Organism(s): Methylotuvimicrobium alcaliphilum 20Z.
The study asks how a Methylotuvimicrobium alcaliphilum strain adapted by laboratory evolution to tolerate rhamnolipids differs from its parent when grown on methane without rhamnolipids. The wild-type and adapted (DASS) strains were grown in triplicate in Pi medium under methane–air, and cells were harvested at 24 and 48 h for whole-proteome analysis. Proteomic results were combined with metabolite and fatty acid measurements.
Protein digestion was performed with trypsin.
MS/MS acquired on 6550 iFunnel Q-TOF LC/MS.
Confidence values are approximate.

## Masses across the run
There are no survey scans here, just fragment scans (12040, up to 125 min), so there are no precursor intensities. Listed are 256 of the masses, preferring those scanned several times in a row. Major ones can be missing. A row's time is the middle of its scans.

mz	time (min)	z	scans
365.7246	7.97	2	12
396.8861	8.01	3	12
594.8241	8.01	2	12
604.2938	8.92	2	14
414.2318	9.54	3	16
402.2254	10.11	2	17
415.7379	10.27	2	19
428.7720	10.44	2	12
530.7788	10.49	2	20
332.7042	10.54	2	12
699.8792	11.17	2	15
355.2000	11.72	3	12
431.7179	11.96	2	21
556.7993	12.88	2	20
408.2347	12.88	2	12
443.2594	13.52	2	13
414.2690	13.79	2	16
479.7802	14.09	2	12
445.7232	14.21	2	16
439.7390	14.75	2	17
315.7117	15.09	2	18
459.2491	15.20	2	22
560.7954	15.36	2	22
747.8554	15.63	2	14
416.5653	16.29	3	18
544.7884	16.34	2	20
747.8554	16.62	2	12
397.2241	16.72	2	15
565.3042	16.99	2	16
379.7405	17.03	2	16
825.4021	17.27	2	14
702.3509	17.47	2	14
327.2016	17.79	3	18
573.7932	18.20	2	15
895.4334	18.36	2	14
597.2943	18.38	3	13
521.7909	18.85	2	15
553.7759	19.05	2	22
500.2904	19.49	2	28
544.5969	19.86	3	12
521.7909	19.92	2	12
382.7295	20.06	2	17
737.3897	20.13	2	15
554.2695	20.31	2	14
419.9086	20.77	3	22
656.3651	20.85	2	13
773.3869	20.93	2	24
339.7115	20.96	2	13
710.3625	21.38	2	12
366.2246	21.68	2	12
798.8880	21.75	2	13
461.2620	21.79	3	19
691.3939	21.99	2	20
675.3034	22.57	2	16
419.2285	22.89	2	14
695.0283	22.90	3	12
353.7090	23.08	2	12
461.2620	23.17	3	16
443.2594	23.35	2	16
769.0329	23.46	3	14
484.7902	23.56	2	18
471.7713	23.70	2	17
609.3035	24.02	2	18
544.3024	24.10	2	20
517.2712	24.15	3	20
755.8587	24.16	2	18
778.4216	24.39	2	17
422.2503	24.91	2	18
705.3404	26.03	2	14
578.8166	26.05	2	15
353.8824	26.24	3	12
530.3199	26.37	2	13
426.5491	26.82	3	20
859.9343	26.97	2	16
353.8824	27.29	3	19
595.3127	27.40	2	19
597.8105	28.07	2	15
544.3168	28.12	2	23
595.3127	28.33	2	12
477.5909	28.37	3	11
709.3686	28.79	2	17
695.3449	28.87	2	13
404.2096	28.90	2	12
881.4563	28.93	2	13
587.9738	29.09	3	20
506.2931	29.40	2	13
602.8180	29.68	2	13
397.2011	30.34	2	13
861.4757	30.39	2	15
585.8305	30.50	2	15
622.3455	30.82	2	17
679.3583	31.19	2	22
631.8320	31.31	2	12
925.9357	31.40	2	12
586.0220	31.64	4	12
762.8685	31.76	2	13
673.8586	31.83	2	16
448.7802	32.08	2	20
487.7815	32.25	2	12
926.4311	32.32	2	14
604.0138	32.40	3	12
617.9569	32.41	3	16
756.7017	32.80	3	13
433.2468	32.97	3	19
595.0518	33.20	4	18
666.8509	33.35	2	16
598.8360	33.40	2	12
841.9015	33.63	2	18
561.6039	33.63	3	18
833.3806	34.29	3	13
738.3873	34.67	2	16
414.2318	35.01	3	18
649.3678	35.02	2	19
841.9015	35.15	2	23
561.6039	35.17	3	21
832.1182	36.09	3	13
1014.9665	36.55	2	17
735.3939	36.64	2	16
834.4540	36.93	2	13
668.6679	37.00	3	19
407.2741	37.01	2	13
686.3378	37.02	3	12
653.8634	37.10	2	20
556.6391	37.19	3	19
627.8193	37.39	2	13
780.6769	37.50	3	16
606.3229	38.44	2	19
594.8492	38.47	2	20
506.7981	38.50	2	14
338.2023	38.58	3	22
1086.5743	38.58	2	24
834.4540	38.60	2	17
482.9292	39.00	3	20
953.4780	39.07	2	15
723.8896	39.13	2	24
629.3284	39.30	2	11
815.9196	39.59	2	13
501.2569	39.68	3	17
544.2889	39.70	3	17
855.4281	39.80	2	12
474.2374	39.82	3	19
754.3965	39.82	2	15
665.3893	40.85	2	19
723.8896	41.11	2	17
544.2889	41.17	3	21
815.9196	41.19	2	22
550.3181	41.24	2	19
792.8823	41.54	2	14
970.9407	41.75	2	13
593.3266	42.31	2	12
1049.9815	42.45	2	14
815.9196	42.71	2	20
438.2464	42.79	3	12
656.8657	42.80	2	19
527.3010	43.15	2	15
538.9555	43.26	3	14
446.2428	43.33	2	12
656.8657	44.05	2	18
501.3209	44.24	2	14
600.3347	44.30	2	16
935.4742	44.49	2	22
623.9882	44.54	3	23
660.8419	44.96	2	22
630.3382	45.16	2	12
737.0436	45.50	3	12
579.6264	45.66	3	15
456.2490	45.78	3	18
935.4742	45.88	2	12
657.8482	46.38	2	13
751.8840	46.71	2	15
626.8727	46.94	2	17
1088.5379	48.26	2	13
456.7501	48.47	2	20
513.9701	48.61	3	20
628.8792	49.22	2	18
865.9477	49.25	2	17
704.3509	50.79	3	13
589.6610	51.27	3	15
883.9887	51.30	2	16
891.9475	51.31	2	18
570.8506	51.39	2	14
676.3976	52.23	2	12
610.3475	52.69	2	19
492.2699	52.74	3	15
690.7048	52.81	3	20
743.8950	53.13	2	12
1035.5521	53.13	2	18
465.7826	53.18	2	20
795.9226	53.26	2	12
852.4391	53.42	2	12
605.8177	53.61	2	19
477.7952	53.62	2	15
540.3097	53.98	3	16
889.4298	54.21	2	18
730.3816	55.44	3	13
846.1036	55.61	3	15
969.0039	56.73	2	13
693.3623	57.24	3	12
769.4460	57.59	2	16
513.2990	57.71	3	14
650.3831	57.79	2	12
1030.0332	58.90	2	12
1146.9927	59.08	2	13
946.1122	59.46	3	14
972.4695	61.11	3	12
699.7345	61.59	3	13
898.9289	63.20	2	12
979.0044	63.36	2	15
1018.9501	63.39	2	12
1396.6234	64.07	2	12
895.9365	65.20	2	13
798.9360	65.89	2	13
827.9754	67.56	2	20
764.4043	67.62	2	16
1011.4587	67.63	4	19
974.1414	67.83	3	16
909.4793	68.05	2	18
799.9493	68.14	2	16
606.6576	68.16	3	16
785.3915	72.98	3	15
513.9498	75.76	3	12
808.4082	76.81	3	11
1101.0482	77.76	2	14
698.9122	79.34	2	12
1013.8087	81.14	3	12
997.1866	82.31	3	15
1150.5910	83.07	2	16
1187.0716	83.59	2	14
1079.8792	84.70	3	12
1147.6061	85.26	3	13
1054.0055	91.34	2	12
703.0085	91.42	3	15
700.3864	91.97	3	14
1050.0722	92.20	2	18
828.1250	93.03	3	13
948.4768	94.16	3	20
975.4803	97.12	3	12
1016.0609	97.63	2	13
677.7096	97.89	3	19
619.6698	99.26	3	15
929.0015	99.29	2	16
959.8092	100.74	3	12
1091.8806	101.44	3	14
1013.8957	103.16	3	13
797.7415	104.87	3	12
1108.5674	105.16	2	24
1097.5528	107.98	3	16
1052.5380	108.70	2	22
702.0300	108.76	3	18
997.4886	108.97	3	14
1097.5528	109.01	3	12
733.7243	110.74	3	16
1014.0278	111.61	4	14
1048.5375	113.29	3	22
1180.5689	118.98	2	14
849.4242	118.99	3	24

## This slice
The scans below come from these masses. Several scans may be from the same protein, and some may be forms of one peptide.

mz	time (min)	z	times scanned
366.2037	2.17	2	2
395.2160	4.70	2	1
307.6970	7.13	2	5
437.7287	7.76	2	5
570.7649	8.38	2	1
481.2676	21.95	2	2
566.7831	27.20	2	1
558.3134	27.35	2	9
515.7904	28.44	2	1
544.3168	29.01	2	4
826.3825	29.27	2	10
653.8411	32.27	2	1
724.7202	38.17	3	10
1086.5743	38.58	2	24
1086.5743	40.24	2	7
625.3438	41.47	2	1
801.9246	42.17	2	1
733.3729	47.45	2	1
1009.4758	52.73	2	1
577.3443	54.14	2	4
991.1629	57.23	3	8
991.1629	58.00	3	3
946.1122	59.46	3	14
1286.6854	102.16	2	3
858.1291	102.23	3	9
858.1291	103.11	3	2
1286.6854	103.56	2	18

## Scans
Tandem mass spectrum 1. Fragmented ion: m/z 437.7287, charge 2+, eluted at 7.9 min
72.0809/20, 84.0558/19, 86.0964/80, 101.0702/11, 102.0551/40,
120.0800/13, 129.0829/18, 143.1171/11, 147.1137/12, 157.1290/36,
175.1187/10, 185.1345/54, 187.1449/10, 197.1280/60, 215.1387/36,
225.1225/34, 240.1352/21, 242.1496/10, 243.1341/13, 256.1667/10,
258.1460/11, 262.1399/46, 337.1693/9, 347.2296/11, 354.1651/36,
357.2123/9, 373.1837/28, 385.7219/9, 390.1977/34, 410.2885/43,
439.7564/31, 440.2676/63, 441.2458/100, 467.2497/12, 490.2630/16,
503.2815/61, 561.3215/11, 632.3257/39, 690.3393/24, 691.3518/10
Proposed peptide: EIELQDK (confidence 99%)
Explained peaks: 147.11 = y1, 262.14 = y2, 390.20 = y3, 503.28 = y4, 632.33 = y5, 243.13 = b2, 225.12 = b2-H2O, 354.17 = b3-H2O, 467.25 = b4-H2O, 102.06 = a1, 215.14 = a2, 86.10 = imm. L/I, 101.07 = imm. Q

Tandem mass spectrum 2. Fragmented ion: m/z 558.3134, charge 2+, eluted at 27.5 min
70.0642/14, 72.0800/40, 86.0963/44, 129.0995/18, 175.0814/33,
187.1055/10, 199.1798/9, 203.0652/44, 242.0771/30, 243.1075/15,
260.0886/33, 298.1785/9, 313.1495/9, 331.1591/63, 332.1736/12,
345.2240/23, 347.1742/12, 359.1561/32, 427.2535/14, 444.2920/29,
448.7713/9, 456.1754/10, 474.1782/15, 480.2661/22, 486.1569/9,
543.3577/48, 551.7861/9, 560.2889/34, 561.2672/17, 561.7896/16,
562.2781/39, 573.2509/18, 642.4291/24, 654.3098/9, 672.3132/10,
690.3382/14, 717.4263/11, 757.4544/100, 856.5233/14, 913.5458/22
Proposed peptide: no confident match

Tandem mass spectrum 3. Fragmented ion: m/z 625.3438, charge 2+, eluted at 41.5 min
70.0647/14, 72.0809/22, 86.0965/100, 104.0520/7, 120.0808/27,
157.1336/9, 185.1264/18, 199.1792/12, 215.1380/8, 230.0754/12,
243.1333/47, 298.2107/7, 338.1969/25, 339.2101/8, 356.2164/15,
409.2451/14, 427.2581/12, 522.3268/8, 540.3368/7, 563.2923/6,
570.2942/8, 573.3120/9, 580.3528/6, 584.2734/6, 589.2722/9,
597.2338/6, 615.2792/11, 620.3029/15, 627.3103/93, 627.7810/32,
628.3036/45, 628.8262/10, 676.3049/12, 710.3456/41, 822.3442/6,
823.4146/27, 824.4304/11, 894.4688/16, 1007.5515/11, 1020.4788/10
Proposed peptide: ELLALGSDLYR (confidence 90%)
Explained peaks: 710.35 = y6, 894.47 = y8, 1007.55 = y9, 243.13 = b2, 356.22 = b3, 427.26 = b4, 540.34 = b5, 409.25 = b4-H2O, 522.33 = b5-H2O, 215.14 = a2, 157.13 = int(LA-CO), 185.13 = int(LA), 298.21 = int(LLA), 86.10 = imm. L/I

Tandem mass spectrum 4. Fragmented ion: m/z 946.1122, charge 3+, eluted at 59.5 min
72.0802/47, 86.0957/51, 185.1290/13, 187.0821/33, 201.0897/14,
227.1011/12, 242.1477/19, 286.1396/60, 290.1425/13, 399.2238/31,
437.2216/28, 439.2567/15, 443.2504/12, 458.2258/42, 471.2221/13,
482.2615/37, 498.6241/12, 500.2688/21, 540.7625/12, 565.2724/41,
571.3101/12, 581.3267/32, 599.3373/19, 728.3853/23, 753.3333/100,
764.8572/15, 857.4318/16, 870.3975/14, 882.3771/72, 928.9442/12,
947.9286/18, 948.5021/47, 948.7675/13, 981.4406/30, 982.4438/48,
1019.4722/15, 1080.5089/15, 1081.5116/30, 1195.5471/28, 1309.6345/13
Proposed peptide: EGVITVEEGSGLDNQLDVVEGMQFDR (confidence 99%)
Explained peaks: 290.14 = y2, 437.22 = y3, 565.27 = y4, 753.33 = y6, 882.38 = y7, 981.44 = y8, 1080.51 = y9, 540.76 = y9++, 1195.55 = y10, 286.14 = b3, 399.22 = b4, 500.27 = b5, 599.34 = b6, 728.39 = b7, 857.43 = b8, 482.26 = b5-H2O, 581.33 = b6-H2O, 242.15 = int(QL), 443.25 = int(ITVE), 471.22 = int(LDNQ), 72.08 = imm. V, 86.10 = imm. L/I

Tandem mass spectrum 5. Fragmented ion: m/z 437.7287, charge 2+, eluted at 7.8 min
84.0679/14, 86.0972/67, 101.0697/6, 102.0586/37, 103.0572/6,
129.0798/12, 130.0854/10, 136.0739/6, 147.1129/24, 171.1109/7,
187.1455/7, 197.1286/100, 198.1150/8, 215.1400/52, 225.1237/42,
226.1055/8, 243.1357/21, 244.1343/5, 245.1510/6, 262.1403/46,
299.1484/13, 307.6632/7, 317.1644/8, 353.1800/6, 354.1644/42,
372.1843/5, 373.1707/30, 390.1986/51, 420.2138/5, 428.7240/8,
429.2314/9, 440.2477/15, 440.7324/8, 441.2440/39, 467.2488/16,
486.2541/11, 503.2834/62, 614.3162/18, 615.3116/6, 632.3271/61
The same precursor as scan 1 and at about the same time. The peaks in common include that scan's b2, y1, y2, y3, y4 and y5.
Proposed peptide: EIELQDK (confidence 99%)
Explained peaks: 147.11 = y1, 262.14 = y2, 390.20 = y3, 503.28 = y4, 632.33 = y5, 243.14 = b2, 130.09 = y1-NH3, 372.18 = y3-H2O, 373.17 = y3-NH3, 486.25 = y4-NH3, 614.32 = y5-H2O, 307.66 = y5-H2O++, 225.12 = b2-H2O, 354.16 = b3-H2O, 467.25 = b4-H2O, 215.14 = a2, 428.72 = p-H2O++, 86.10 = imm. L/I, 101.07 = imm. Q

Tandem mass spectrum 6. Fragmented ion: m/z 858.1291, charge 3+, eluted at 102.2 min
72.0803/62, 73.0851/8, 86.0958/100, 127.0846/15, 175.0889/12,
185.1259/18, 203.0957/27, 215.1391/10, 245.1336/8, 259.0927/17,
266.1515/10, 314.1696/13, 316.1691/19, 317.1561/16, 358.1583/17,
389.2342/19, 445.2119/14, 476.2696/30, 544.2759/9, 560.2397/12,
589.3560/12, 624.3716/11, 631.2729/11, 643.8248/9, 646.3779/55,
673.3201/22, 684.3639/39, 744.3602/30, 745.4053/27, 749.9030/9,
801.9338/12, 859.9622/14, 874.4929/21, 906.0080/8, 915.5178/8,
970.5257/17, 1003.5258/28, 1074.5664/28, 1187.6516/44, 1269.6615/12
Proposed peptide: AMLEDIAILTGGTVIAEEVGLSLEK (confidence 99%)
Explained peaks: 476.27 = y4, 589.36 = y5, 646.38 = y6, 874.49 = y8, 1003.53 = y9, 1074.57 = y10, 1187.65 = y11, 801.93 = y16++, 316.17 = b3, 445.21 = b4, 560.24 = b5, 673.32 = b6, 744.36 = b7, 970.53 = b9, 906.01 = y18-H2O++, 175.09 = a2, 215.14 = int(LT), 245.13 = int(ML), 259.09 = int(EE), 314.17 = int(IAE), 358.16 = int(LED), 72.08 = imm. V, 86.10 = imm. L/I, 73.09 = imm. V isotope

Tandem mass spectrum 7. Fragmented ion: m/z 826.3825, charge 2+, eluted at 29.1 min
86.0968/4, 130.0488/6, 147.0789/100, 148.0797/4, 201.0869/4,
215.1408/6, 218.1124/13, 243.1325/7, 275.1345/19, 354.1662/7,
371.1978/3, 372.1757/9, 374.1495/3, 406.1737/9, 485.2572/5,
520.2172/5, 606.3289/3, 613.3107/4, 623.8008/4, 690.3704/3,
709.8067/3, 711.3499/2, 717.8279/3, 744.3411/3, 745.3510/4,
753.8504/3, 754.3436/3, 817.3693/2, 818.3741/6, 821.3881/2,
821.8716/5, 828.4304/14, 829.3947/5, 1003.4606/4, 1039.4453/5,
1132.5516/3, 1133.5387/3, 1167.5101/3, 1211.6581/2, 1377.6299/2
Relative to scan 1, this peptide measures about 777.31 Da heavier. Shared peaks include that scan's b2. Moved by the same mass: that scan's y2 to 1039.45 (y9 here), y3 to 1167.51 (y10 here).
Proposed peptide: EIELQDKFENMGAQ (confidence 99%)
Explained peaks: 147.08 = y1, 218.11 = y2, 275.13 = y3, 406.17 = y4, 520.22 = y5, 1039.45 = y9, 1167.51 = y10, 243.13 = b2, 372.18 = b3, 485.26 = b4, 613.31 = b5, 1132.55 = b9, 623.80 = b10++, 1377.63 = b11, 717.83 = b12++, 130.05 = y1-NH3, 201.09 = y2-NH3, 354.17 = b3-H2O, 744.34 = b13-H2O++, 215.14 = a2, 817.37 = p-H2O++, 374.15 = int(NMGA), 86.10 = imm. L/I

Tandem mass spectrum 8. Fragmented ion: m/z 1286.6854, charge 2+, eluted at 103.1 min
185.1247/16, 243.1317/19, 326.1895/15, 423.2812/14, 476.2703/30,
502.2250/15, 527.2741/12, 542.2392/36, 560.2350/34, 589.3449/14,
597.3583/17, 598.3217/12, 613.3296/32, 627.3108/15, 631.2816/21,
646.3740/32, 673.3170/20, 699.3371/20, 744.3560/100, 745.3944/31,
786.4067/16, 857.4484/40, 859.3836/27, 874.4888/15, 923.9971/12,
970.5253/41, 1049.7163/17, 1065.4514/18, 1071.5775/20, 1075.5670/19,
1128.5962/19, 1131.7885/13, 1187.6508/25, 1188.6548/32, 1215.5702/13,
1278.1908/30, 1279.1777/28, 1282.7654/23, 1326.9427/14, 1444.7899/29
Same neutral mass as scan 6, at another charge. The peaks in common include that scan's b6, b7, b9, y4, y5, y6, y8 and y11.
Proposed peptide: AMLEDIAILTGGTVIAEEVGLSLEK (confidence 99%)
Explained peaks: 476.27 = y4, 589.34 = y5, 646.37 = y6, 874.49 = y8, 1187.65 = y11, 1444.79 = y14, 560.24 = b5, 673.32 = b6, 744.36 = b7, 857.45 = b8, 970.53 = b9, 1071.58 = b10, 1128.60 = b11, 1278.19 = p-NH3++, 243.13 = int(LE), 1188.65 = y11 isotope

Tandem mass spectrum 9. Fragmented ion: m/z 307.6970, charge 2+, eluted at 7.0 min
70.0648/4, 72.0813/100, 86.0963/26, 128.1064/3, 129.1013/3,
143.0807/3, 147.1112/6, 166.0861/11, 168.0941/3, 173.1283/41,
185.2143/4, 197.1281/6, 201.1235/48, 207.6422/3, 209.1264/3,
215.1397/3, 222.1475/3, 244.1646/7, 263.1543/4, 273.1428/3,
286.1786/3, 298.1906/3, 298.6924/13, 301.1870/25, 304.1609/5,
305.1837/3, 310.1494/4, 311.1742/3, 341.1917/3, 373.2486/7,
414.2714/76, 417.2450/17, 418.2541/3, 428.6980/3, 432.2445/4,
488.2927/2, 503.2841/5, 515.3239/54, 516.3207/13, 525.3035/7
Proposed peptide: no reliable match

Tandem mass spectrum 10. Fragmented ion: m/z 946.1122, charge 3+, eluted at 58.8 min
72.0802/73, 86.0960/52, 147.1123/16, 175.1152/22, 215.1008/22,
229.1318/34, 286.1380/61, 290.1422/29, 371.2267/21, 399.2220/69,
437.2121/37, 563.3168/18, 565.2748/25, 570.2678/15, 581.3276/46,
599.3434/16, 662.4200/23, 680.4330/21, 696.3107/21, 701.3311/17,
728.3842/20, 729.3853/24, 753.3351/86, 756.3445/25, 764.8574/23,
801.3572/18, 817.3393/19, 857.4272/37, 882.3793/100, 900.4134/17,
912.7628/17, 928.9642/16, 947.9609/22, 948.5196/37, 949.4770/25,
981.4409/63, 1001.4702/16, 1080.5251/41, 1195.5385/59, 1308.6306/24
The same precursor as scan 4. The peaks in common include scan 4's y2, y3, y4, y6, y7, y8, y9 and y10.
Proposed peptide: EGVITVEEGSGLDNQLDVVEGMQFDR (confidence 98%)
Explained peaks: 290.14 = y2, 437.21 = y3, 565.27 = y4, 696.31 = y5, 753.34 = y6, 882.38 = y7, 981.44 = y8, 1080.53 = y9, 1195.54 = y10, 1308.63 = y11, 286.14 = b3, 399.22 = b4, 599.34 = b6, 728.38 = b7, 857.43 = b8, 1001.47 = b10, 581.33 = b6-H2O, 371.23 = a4, 215.10 = int(DV), 72.08 = imm. V, 86.10 = imm. L/I

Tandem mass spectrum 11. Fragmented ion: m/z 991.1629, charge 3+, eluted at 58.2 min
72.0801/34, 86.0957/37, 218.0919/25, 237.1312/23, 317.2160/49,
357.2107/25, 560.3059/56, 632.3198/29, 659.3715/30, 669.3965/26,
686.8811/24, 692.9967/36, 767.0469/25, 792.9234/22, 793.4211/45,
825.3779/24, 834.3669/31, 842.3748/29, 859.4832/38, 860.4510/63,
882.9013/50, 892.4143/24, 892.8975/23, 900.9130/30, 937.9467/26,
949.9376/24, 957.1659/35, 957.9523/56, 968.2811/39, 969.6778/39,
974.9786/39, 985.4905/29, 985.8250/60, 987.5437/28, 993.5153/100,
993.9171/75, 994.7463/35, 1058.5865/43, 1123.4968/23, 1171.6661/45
Proposed peptide: EVASHTSDVAGDGTTTATVLAQSIVNEGLK (confidence 60%); anything else (confidence 40%)
Explained peaks: 317.22 = y3, 560.31 = y5, 659.37 = y6, 859.48 = y8, 987.54 = y9, 1058.59 = y10, 1171.67 = y11, 900.91 = b19++, 842.37 = b18-H2O++, 985.49 = p-NH3+++, 72.08 = imm. V, 86.10 = imm. L/I, 985.83 = p-NH3+++ isotope

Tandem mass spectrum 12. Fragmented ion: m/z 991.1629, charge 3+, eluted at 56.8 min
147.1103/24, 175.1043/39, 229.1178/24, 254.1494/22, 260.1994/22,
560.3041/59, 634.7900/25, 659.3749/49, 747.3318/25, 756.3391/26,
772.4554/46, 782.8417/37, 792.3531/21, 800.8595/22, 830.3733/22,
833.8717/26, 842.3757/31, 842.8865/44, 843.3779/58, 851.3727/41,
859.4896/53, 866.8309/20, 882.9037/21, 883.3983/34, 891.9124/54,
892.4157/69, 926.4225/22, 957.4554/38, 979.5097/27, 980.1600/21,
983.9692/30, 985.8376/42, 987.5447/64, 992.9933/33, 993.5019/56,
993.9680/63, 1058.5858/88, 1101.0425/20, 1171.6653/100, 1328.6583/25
Proposed peptide: EVASHTSDVAGDGTTTATVLAQSIVNEGLK (confidence 90%)
Explained peaks: 147.11 = y1, 260.20 = y2, 560.30 = y5, 659.37 = y6, 772.46 = y7, 859.49 = y8, 987.54 = y9, 1058.59 = y10, 1171.67 = y11, 229.12 = b2, 926.42 = b9, 800.86 = b17++, 851.37 = b18++, 957.46 = b20++, 992.99 = b21++, 979.51 = y20-NH3++, 756.34 = b16-H2O++, 842.38 = b18-H2O++, 891.91 = b19-H2O++, 983.97 = b21-H2O++, 892.42 = b19-H2O++ isotope, 993.50 = b21++ isotope

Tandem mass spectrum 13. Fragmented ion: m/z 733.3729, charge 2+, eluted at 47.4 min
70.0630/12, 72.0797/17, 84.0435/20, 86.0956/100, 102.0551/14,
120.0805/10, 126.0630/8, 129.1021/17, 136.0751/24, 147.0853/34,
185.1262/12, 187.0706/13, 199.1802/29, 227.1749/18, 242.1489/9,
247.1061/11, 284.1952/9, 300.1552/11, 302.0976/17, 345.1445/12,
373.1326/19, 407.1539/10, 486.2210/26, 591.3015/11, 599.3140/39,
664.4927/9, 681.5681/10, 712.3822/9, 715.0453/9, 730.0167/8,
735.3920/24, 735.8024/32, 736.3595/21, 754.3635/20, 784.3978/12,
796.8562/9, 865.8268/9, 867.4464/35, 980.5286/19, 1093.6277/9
Proposed peptide: GEDALIIYDDLTK (confidence 99%)
Explained peaks: 591.30 = y5, 754.36 = y6, 867.45 = y7, 980.53 = y8, 1093.63 = y9, 187.07 = b2, 302.10 = b3, 373.13 = b4, 486.22 = b5, 599.31 = b6, 712.38 = b7, 129.10 = y1-H2O, 736.36 = y6-H2O, 199.18 = int(LI-CO), 227.17 = int(LI), 300.16 = int(DAL), 84.04 = imm. E-H2O, 86.10 = imm. L/I, 102.06 = imm. E, 136.08 = imm. Y

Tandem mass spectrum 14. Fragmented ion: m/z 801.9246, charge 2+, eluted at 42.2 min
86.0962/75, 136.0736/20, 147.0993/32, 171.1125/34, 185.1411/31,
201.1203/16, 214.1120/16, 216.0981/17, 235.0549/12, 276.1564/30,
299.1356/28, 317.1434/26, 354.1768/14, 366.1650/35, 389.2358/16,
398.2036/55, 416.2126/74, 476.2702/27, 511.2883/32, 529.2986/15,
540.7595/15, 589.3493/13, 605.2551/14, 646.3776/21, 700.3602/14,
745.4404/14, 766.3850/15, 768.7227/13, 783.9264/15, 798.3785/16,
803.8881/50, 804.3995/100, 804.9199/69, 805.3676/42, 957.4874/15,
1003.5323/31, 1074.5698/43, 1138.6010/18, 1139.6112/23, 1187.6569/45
Compared with scan 8, the neutral mass is about 969.52 Da lighter. Shared peaks include that scan's y4, y5, y6 and y11.
Proposed peptide: TGGTVIAEEVGLSLEK (confidence 99%)
Explained peaks: 276.16 = y2, 389.24 = y3, 476.27 = y4, 589.35 = y5, 646.38 = y6, 745.44 = y7, 1003.53 = y9, 1074.57 = y10, 1187.66 = y11, 216.10 = b3, 317.14 = b4, 416.21 = b5, 529.30 = b6, 957.49 = b10, 299.14 = b4-H2O, 398.20 = b5-H2O, 511.29 = b6-H2O, 171.11 = int(GL), 86.10 = imm. L/I

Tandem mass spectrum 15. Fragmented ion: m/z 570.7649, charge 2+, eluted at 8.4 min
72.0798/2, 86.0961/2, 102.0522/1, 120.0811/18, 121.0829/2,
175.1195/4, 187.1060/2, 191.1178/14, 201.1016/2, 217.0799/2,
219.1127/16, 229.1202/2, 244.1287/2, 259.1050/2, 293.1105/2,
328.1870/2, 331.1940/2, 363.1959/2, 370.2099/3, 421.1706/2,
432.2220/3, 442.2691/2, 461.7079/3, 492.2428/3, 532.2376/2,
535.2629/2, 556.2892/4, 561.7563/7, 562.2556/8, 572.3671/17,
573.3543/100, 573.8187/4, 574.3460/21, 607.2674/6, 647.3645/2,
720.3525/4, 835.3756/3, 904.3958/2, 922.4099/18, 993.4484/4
Proposed peptide: FASDLDESTR (confidence 99%)
Explained peaks: 175.12 = y1, 363.20 = y3, 492.24 = y4, 607.27 = y5, 720.35 = y6, 835.38 = y7, 922.41 = y8, 461.71 = y8++, 993.45 = y9, 219.11 = b2, 421.17 = b4, 904.40 = y8-H2O, 201.10 = b2-H2O, 191.12 = a2, 561.76 = p-H2O++, 86.10 = imm. L/I, 120.08 = imm. F, 121.08 = imm. F isotope, 562.26 = p-H2O++ isotope

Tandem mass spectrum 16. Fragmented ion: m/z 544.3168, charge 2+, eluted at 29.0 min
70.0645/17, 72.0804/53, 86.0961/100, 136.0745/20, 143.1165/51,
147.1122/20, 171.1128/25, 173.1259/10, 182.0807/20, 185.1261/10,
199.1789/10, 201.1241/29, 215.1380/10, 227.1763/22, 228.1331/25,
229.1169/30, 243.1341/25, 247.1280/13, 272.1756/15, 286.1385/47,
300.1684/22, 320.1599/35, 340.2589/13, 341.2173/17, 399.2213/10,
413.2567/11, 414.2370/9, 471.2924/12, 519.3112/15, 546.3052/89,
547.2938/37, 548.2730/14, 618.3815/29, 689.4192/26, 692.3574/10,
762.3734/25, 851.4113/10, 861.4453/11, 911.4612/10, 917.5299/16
Proposed peptide: GIDLAVTTAVK (confidence 99%)
Explained peaks: 147.11 = y1, 519.31 = y5, 618.38 = y6, 689.42 = y7, 917.53 = y9, 171.11 = b2, 286.14 = b3, 399.22 = b4, 143.12 = a2, 185.13 = int(LA), 201.12 = int(VT), 229.12 = int(ID), 72.08 = imm. V, 86.10 = imm. L/I

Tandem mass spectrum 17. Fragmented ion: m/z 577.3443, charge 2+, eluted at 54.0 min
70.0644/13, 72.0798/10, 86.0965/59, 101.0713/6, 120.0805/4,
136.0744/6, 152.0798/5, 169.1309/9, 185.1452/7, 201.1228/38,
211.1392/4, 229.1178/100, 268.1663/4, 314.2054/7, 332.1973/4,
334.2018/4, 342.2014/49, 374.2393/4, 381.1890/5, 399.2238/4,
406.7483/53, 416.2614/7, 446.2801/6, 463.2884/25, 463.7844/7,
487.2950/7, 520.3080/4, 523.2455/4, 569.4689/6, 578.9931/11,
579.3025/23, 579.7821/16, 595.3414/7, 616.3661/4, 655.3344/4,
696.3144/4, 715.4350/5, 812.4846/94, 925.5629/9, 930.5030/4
Proposed peptide: DLLPVLEGVAK (confidence 99%)
Explained peaks: 374.24 = y4, 616.37 = y6, 715.44 = y7, 812.48 = y8, 406.75 = y8++, 925.56 = y9, 463.29 = y9++, 229.12 = b2, 342.20 = b3, 520.31 = b5-H2O, 201.12 = a2, 314.21 = a3, 399.22 = int(VLEG), 595.34 = int(PVLEGV), 70.06 = imm. P, 72.08 = imm. V, 86.10 = imm. L/I

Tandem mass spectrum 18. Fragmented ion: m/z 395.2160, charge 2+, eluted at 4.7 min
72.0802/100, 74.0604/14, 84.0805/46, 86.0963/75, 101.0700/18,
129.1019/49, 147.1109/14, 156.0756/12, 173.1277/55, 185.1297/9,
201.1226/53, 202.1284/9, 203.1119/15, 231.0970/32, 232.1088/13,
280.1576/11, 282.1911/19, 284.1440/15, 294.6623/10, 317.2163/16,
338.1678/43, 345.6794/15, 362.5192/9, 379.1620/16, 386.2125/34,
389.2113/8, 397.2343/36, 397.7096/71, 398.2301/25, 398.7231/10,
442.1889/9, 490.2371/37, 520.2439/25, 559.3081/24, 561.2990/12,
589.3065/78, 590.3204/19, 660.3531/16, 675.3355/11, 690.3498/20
Proposed peptide: VTVNNSR (confidence 85%); anything else (confidence 15%)
Explained peaks: 490.24 = y4, 589.31 = y5, 690.35 = y6, 345.68 = y6++, 201.12 = b2, 173.13 = a2, 386.21 = p-H2O++, 72.08 = imm. V, 74.06 = imm. T, 202.13 = b2 isotope

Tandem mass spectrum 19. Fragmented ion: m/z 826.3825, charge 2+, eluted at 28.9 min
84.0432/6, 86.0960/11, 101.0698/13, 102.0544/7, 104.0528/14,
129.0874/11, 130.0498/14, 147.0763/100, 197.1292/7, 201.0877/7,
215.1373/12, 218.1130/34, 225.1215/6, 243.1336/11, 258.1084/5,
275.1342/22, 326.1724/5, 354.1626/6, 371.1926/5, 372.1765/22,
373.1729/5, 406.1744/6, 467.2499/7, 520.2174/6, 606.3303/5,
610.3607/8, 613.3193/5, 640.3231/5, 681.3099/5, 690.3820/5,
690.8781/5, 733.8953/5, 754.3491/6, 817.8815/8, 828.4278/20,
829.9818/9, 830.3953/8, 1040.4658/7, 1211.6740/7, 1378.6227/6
Same precursor as scan 7 and at about the same time. Shared peaks include that scan's b2, b3, b5, y1, y2, y3, y4 and y5.
Proposed peptide: EIELQDKFENMGAQ (confidence 99%)
Explained peaks: 147.08 = y1, 218.11 = y2, 275.13 = y3, 406.17 = y4, 520.22 = y5, 243.13 = b2, 372.18 = b3, 613.32 = b5, 130.05 = y1-NH3, 201.09 = y2-NH3, 258.11 = y3-NH3, 225.12 = b2-H2O, 354.16 = b3-H2O, 467.25 = b4-H2O, 102.05 = a1, 215.14 = a2, 371.19 = int(ELQ), 84.04 = imm. E-H2O, 86.10 = imm. L/I, 101.07 = imm. Q, 104.05 = imm. M

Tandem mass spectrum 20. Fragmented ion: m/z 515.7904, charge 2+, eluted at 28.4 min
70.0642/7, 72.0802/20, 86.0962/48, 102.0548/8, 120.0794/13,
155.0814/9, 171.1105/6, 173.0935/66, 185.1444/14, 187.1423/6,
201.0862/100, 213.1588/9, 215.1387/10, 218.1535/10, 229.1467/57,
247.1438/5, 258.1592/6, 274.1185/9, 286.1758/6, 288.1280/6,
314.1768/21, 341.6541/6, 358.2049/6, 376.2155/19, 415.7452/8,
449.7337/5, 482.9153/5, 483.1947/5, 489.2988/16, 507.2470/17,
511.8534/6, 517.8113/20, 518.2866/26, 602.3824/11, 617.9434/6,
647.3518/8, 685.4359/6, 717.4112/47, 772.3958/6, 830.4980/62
Proposed peptide: AELDLLGTAK (confidence 99%)
Explained peaks: 218.15 = y2, 376.22 = y4, 489.30 = y5, 602.38 = y6, 717.41 = y7, 830.50 = y8, 415.75 = y8++, 201.09 = b2, 314.18 = b3, 358.20 = y4-H2O, 173.09 = a2, 286.18 = a3, 171.11 = int(LG), 86.10 = imm. L/I, 102.05 = imm. E

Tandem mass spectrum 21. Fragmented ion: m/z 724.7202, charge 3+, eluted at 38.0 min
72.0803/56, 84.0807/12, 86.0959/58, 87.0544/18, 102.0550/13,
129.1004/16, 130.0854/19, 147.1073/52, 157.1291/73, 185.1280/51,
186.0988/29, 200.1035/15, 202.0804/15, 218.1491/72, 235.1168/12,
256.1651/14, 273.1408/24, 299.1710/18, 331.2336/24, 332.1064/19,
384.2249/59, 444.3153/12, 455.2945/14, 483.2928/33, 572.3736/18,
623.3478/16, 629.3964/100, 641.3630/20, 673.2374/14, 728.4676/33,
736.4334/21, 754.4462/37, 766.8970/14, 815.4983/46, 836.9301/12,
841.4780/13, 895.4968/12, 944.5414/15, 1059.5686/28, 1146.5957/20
Proposed peptide: AIAQVGTISANSDESVGQIIAK (confidence 99%)
Explained peaks: 218.15 = y2, 331.23 = y3, 444.32 = y4, 572.37 = y5, 629.40 = y6, 728.47 = y7, 815.50 = y8, 944.54 = y9, 1059.57 = y10, 1146.60 = y11, 185.13 = b2, 256.17 = b3, 384.22 = b4, 483.29 = b5, 641.36 = b7, 754.45 = b8, 841.48 = b9, 129.10 = y1-H2O, 130.09 = y1-NH3, 836.93 = y17-NH3++, 623.35 = b7-H2O, 736.43 = b8-H2O, 895.50 = b10-NH3, 455.29 = a5, 200.10 = int(AQ), 202.08 = int(NS), 299.17 = int(AQV), 332.11 = int(SDE), 72.08 = imm. V, 84.08 = imm. K-NH3, 86.10 = imm. L/I, 87.05 = imm. N, 102.06 = imm. E

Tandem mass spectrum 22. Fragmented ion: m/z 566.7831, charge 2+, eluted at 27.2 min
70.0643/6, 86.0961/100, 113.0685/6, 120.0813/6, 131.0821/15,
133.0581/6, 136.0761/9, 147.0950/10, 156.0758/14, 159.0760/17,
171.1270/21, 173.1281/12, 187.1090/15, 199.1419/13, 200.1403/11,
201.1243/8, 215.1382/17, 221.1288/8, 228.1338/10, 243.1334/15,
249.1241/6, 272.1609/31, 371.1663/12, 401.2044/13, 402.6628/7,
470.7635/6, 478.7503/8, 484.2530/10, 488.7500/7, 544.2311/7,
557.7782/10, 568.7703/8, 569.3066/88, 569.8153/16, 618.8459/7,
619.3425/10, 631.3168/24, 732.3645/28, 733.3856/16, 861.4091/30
Proposed peptide: SAIETFINTH (confidence 99%)
Explained peaks: 156.08 = y1, 371.17 = y3, 484.25 = y4, 631.32 = y5, 732.36 = y6, 861.41 = y7, 159.08 = b2, 272.16 = b3, 401.20 = b4, 478.75 = y8-H2O++, 131.08 = a2, 557.78 = p-H2O++, 200.14 = int(IN-CO), 215.14 = int(IE-CO), 221.13 = int(TF-CO), 228.13 = int(IN), 243.13 = int(IE), 249.12 = int(TF), 86.10 = imm. L/I, 120.08 = imm. F

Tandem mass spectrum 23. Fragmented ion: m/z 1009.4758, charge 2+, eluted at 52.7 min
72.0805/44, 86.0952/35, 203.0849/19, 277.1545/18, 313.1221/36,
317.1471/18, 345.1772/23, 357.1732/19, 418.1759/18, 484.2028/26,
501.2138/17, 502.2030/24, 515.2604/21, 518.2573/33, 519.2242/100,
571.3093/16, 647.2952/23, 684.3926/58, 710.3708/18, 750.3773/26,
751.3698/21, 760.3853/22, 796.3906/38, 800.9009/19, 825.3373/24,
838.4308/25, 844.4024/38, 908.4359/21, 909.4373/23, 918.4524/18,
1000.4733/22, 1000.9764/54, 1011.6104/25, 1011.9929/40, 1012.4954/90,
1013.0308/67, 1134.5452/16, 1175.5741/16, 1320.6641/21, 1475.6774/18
Proposed peptide: AMTNTPDIDWLLENQEK (confidence 90%)
Explained peaks: 518.26 = y4, 647.30 = y5, 760.39 = y6, 750.38 = y12++, 800.90 = y13++, 908.44 = y15++, 203.08 = b2, 418.18 = b4, 519.22 = b5, 844.40 = b8, 501.21 = b5-H2O, 502.20 = b5-NH3, 1000.47 = p-H2O++, 1000.98 = p-NH3++, 317.15 = int(TNT), 86.10 = imm. L/I

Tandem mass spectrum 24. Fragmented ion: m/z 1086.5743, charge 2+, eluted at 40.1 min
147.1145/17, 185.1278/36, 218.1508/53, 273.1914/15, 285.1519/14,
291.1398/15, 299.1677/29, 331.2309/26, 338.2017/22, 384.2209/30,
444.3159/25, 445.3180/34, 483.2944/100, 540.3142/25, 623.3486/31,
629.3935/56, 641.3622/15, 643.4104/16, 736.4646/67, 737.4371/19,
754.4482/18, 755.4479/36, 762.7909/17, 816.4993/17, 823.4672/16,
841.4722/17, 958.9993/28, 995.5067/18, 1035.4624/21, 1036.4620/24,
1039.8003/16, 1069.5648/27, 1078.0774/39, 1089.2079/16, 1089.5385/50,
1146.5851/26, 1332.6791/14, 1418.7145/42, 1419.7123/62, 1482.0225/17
The same neutral mass as scan 21, in a different charge state, but 2 min later. Shared peaks include that scan's b7, b8, b9, y2, y3, y4, y6 and y11.
Proposed peptide: AIAQVGTISANSDESVGQIIAK (confidence 99%)
Explained peaks: 147.11 = y1, 218.15 = y2, 331.23 = y3, 444.32 = y4, 629.39 = y6, 1146.59 = y11, 1418.71 = y14, 959.00 = y19++, 185.13 = b2, 384.22 = b4, 483.29 = b5, 540.31 = b6, 641.36 = b7, 754.45 = b8, 841.47 = b9, 623.35 = b7-H2O, 823.47 = b9-H2O, 1078.08 = p-NH3++, 1419.71 = y14 isotope

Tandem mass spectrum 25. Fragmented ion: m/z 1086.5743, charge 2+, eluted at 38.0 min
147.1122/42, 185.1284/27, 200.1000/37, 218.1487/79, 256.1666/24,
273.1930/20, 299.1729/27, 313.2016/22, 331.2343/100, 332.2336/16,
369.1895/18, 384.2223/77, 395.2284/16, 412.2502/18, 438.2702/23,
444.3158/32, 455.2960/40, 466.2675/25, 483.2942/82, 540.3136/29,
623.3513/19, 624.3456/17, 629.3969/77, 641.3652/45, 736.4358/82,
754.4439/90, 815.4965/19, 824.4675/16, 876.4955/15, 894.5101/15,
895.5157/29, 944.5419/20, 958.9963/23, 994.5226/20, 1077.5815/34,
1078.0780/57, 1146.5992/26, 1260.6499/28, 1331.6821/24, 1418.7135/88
Same precursor as scan 24, but 2 min earlier. Shared peaks include scan 24's y1, y2, y3, y4, y6, y11, y14 and y19++.
Proposed peptide: AIAQVGTISANSDESVGQIIAK (confidence 99%)
Explained peaks: 147.11 = y1, 218.15 = y2, 331.23 = y3, 444.32 = y4, 629.40 = y6, 815.50 = y8, 944.54 = y9, 1146.60 = y11, 1260.65 = y12, 1331.68 = y13, 1418.71 = y14, 959.00 = y19++, 994.52 = y20++, 185.13 = b2, 256.17 = b3, 384.22 = b4, 483.29 = b5, 540.31 = b6, 641.37 = b7, 754.44 = b8, 466.27 = b5-NH3, 623.35 = b7-H2O, 624.35 = b7-NH3, 736.44 = b8-H2O, 894.51 = b10-H2O, 455.30 = a5, 1077.58 = p-H2O++, 1078.08 = p-NH3++, 299.17 = int(AQV)

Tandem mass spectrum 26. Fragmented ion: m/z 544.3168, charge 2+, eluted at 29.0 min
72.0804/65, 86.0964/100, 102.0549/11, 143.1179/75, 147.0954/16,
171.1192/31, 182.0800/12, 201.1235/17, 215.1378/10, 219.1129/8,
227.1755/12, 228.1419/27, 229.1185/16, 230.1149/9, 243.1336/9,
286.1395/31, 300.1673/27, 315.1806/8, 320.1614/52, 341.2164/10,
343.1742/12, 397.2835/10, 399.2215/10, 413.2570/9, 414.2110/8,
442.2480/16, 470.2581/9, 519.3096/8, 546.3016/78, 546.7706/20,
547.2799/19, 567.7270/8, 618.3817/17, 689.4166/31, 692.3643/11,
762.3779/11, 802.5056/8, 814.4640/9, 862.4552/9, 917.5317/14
The same precursor as scan 16 and at about the same time. Shared peaks include scan 16's b3, b4, y5, y6, y7 and y9.
Proposed peptide: GIDLAVTTAVK (confidence 99%)
Explained peaks: 519.31 = y5, 618.38 = y6, 689.42 = y7, 802.51 = y8, 917.53 = y9, 286.14 = b3, 399.22 = b4, 470.26 = b5, 143.12 = a2, 201.12 = int(VT), 229.12 = int(ID), 72.08 = imm. V, 86.10 = imm. L/I

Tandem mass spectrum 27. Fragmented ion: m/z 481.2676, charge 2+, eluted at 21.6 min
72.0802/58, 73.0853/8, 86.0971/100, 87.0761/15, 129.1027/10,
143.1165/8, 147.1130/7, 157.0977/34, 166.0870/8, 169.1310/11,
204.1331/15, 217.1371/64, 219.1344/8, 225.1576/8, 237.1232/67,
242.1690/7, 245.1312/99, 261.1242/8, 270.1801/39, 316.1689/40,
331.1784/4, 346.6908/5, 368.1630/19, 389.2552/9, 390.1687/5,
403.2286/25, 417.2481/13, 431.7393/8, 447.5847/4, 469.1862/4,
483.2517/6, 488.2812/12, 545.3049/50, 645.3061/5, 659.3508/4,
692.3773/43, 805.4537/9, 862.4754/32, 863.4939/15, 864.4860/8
Proposed peptide: M(+15.99)IRGGNAVK (confidence 40%); anything else (confidence 60%)
Explained peaks: 147.11 = y1, 488.28 = y5, 545.30 = y6, 261.12 = b2, 645.31 = b6, 129.10 = y1-H2O, 72.08 = imm. V, 86.10 = imm. L/I

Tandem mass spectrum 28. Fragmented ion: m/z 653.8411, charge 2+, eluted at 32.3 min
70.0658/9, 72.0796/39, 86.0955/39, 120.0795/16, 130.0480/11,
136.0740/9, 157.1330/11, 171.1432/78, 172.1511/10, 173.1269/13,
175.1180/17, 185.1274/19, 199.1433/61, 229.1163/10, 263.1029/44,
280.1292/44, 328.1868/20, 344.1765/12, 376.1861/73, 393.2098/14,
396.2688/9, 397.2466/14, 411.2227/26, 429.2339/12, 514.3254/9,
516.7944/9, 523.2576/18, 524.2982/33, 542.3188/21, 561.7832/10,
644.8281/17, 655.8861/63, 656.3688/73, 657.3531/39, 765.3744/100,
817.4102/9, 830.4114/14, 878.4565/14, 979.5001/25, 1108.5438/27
Proposed peptide: VVETLPNTMFR (confidence 99%)
Explained peaks: 175.12 = y1, 765.37 = y6, 878.46 = y7, 979.50 = y8, 1108.54 = y9, 199.14 = b2, 328.19 = b3, 429.23 = b4, 542.32 = b5, 411.22 = b4-H2O, 514.33 = a5, 229.12 = int(VE), 70.07 = imm. P, 72.08 = imm. V, 86.10 = imm. L/I, 120.08 = imm. F

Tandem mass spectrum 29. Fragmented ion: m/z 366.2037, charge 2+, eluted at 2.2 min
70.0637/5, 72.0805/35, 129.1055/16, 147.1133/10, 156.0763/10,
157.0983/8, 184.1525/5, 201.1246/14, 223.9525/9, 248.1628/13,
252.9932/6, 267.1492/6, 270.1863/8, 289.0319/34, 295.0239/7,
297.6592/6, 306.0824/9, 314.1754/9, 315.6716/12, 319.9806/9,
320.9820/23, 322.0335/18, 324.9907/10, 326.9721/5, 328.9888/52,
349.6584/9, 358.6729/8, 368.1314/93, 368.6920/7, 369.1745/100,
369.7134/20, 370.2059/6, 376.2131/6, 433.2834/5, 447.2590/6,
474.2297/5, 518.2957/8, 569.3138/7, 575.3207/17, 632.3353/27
Proposed peptide: VGGAAQTK (confidence 99%)
Explained peaks: 147.11 = y1, 248.16 = y2, 376.21 = y3, 447.26 = y4, 518.30 = y5, 575.32 = y6, 632.34 = y7, 157.10 = b2, 267.15 = b4-H2O, 129.11 = a2, 72.08 = imm. V

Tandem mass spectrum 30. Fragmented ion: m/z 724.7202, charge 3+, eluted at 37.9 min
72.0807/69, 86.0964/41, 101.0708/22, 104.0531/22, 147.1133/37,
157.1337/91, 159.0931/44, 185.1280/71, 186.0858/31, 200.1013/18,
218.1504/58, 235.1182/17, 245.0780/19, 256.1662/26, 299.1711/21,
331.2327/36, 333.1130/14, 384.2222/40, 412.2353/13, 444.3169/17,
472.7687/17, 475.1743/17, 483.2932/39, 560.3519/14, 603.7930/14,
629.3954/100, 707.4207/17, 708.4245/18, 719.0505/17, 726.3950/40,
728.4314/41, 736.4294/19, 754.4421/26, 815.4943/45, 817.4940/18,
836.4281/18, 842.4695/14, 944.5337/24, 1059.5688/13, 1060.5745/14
The same precursor as scan 21 and at about the same time. Recurring here: that scan's b8, y2, y3, y4, y6, y8, y9 and y10.
Proposed peptide: AIAQVGTISANSDESVGQIIAK (confidence 99%)
Explained peaks: 147.11 = y1, 218.15 = y2, 331.23 = y3, 444.32 = y4, 629.40 = y6, 815.49 = y8, 944.53 = y9, 472.77 = y9++, 1059.57 = y10, 185.13 = b2, 256.17 = b3, 384.22 = b4, 483.29 = b5, 754.44 = b8, 836.43 = y17-H2O++, 736.43 = b8-H2O, 157.13 = a2, 719.05 = p-NH3+++, 186.09 = int(AN), 200.10 = int(AQ), 245.08 = int(DE), 299.17 = int(AQV), 72.08 = imm. V, 86.10 = imm. L/I, 101.07 = imm. Q, 1060.57 = y10 isotope

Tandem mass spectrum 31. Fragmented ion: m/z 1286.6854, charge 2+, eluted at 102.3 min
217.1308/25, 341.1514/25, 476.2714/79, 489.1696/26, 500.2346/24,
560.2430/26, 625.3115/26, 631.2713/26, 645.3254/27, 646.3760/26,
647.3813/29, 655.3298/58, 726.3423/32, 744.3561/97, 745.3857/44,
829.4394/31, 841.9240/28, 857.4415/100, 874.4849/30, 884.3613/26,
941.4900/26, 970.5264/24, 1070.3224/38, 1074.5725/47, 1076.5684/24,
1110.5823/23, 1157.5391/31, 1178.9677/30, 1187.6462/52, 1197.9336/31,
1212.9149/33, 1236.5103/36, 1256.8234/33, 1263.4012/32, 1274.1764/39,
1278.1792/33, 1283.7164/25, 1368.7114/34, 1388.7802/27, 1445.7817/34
Same precursor as scan 8. Shared peaks include that scan's b5, b7, b8, b9, y4, y6, y8 and y11.
Proposed peptide: AMLEDIAILTGGTVIAEEVGLSLEK (confidence 90%)
Explained peaks: 476.27 = y4, 646.38 = y6, 874.48 = y8, 1074.57 = y10, 1187.65 = y11, 560.24 = b5, 744.36 = b7, 857.44 = b8, 970.53 = b9, 726.34 = b7-H2O, 1110.58 = b11-H2O, 1278.18 = p-NH3++

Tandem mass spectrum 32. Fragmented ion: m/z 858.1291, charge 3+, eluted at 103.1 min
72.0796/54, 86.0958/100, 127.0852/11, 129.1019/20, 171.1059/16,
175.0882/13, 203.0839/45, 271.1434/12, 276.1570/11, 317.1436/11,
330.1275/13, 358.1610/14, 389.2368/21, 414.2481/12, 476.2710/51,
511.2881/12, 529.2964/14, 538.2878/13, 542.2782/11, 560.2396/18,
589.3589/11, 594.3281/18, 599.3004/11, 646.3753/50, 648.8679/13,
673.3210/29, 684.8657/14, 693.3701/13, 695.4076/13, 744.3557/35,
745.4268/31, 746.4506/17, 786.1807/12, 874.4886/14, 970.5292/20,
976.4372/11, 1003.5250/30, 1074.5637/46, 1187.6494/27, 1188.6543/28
The same precursor as scan 6. Shared peaks include scan 6's b9, y4, y5, y6, y8, y9, y10 and y11.
Proposed peptide: AMLEDIAILTGGTVIAEEVGLSLEK (confidence 99%)
Explained peaks: 276.16 = y2, 389.24 = y3, 476.27 = y4, 589.36 = y5, 646.38 = y6, 874.49 = y8, 1003.53 = y9, 1074.56 = y10, 1187.65 = y11, 594.33 = y11++, 203.08 = b2, 560.24 = b5, 673.32 = b6, 744.36 = b7, 970.53 = b9, 129.10 = y1-H2O, 175.09 = a2, 317.14 = int(TGGT), 330.13 = int(AEE), 358.16 = int(LED), 72.08 = imm. V, 86.10 = imm. L/I, 1188.65 = y11 isotope

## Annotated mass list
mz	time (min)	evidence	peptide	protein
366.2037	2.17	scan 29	VGGAAQTK	atpA
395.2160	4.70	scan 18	VTVNNSR	fae
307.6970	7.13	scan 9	not assigned	-
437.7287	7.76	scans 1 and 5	EIELQDK	groL
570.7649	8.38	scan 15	FASDLDESTR	atpA
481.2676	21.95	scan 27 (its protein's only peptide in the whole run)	M(+15.99)IRGGNAVK (only a guess)	Uncharacterized protein (G4SWS3), if the peptide is right (rests on one peptide)
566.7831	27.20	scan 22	SAIETFINTH	atpA
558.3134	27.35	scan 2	not assigned	-
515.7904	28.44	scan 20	AELDLLGTAK	groL
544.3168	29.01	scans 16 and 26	GIDLAVTTAVK	groL
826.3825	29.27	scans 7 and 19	EIELQDKFENMGAQ	groL
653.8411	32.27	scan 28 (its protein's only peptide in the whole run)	VVETLPNTMFR	infA (rests on one peptide)
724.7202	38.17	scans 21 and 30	AIAQVGTISANSDESVGQIIAK	groL
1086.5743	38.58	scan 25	AIAQVGTISANSDESVGQIIAK	groL
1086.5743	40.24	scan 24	AIAQVGTISANSDESVGQIIAK	groL
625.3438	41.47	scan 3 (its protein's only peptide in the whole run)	ELLALGSDLYR	Cytochrome c class I (G4SXN5) (rests on one peptide)
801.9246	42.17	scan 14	TGGTVIAEEVGLSLEK	groL
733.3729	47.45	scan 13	GEDALIIYDDLTK	atpA
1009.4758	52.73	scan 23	AMTNTPDIDWLLENQEK	fae
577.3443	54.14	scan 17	DLLPVLEGVAK	groL
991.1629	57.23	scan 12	EVASHTSDVAGDGTTTATVLAQSIVNEGLK	groL
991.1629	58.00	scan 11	EVASHTSDVAGDGTTTATVLAQSIVNEGLK (uncertain)	groL, if the peptide is right
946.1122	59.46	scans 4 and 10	EGVITVEEGSGLDNQLDVVEGMQFDR	groL
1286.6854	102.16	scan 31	AMLEDIAILTGGTVIAEEVGLSLEK	groL
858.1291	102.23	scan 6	AMLEDIAILTGGTVIAEEVGLSLEK	groL
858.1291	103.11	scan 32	AMLEDIAILTGGTVIAEEVGLSLEK	groL
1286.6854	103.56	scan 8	AMLEDIAILTGGTVIAEEVGLSLEK	groL

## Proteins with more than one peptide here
- Scans 1, 4, 5, 6, 7, 8, 10, 12, 14, 16, 17, 19, 20, 21, 24, 25, 26, 30, 31 and 32: 10 peptides of Chaperonin GroEL (groL, G4SW72). These scans cover residues 59-72, 76-105, 119-129, 143-164, 172-197, 232-242 and 287-321 of its 552 residues. Scan 11 may belong here too.
- Scans 13, 15, 22 and 29: 4 peptides of ATP synthase subunit alpha (atpA, G4SWW7). These scans cover residues 253-265, 377-384, 409-418 and 502-511 of its 513 residues.
- Scans 18 and 23: 2 peptides of Formaldehyde activating enzyme homolog (fae, G4SXV0). These scans cover residues 74-80 and 152-168 of its 182 residues.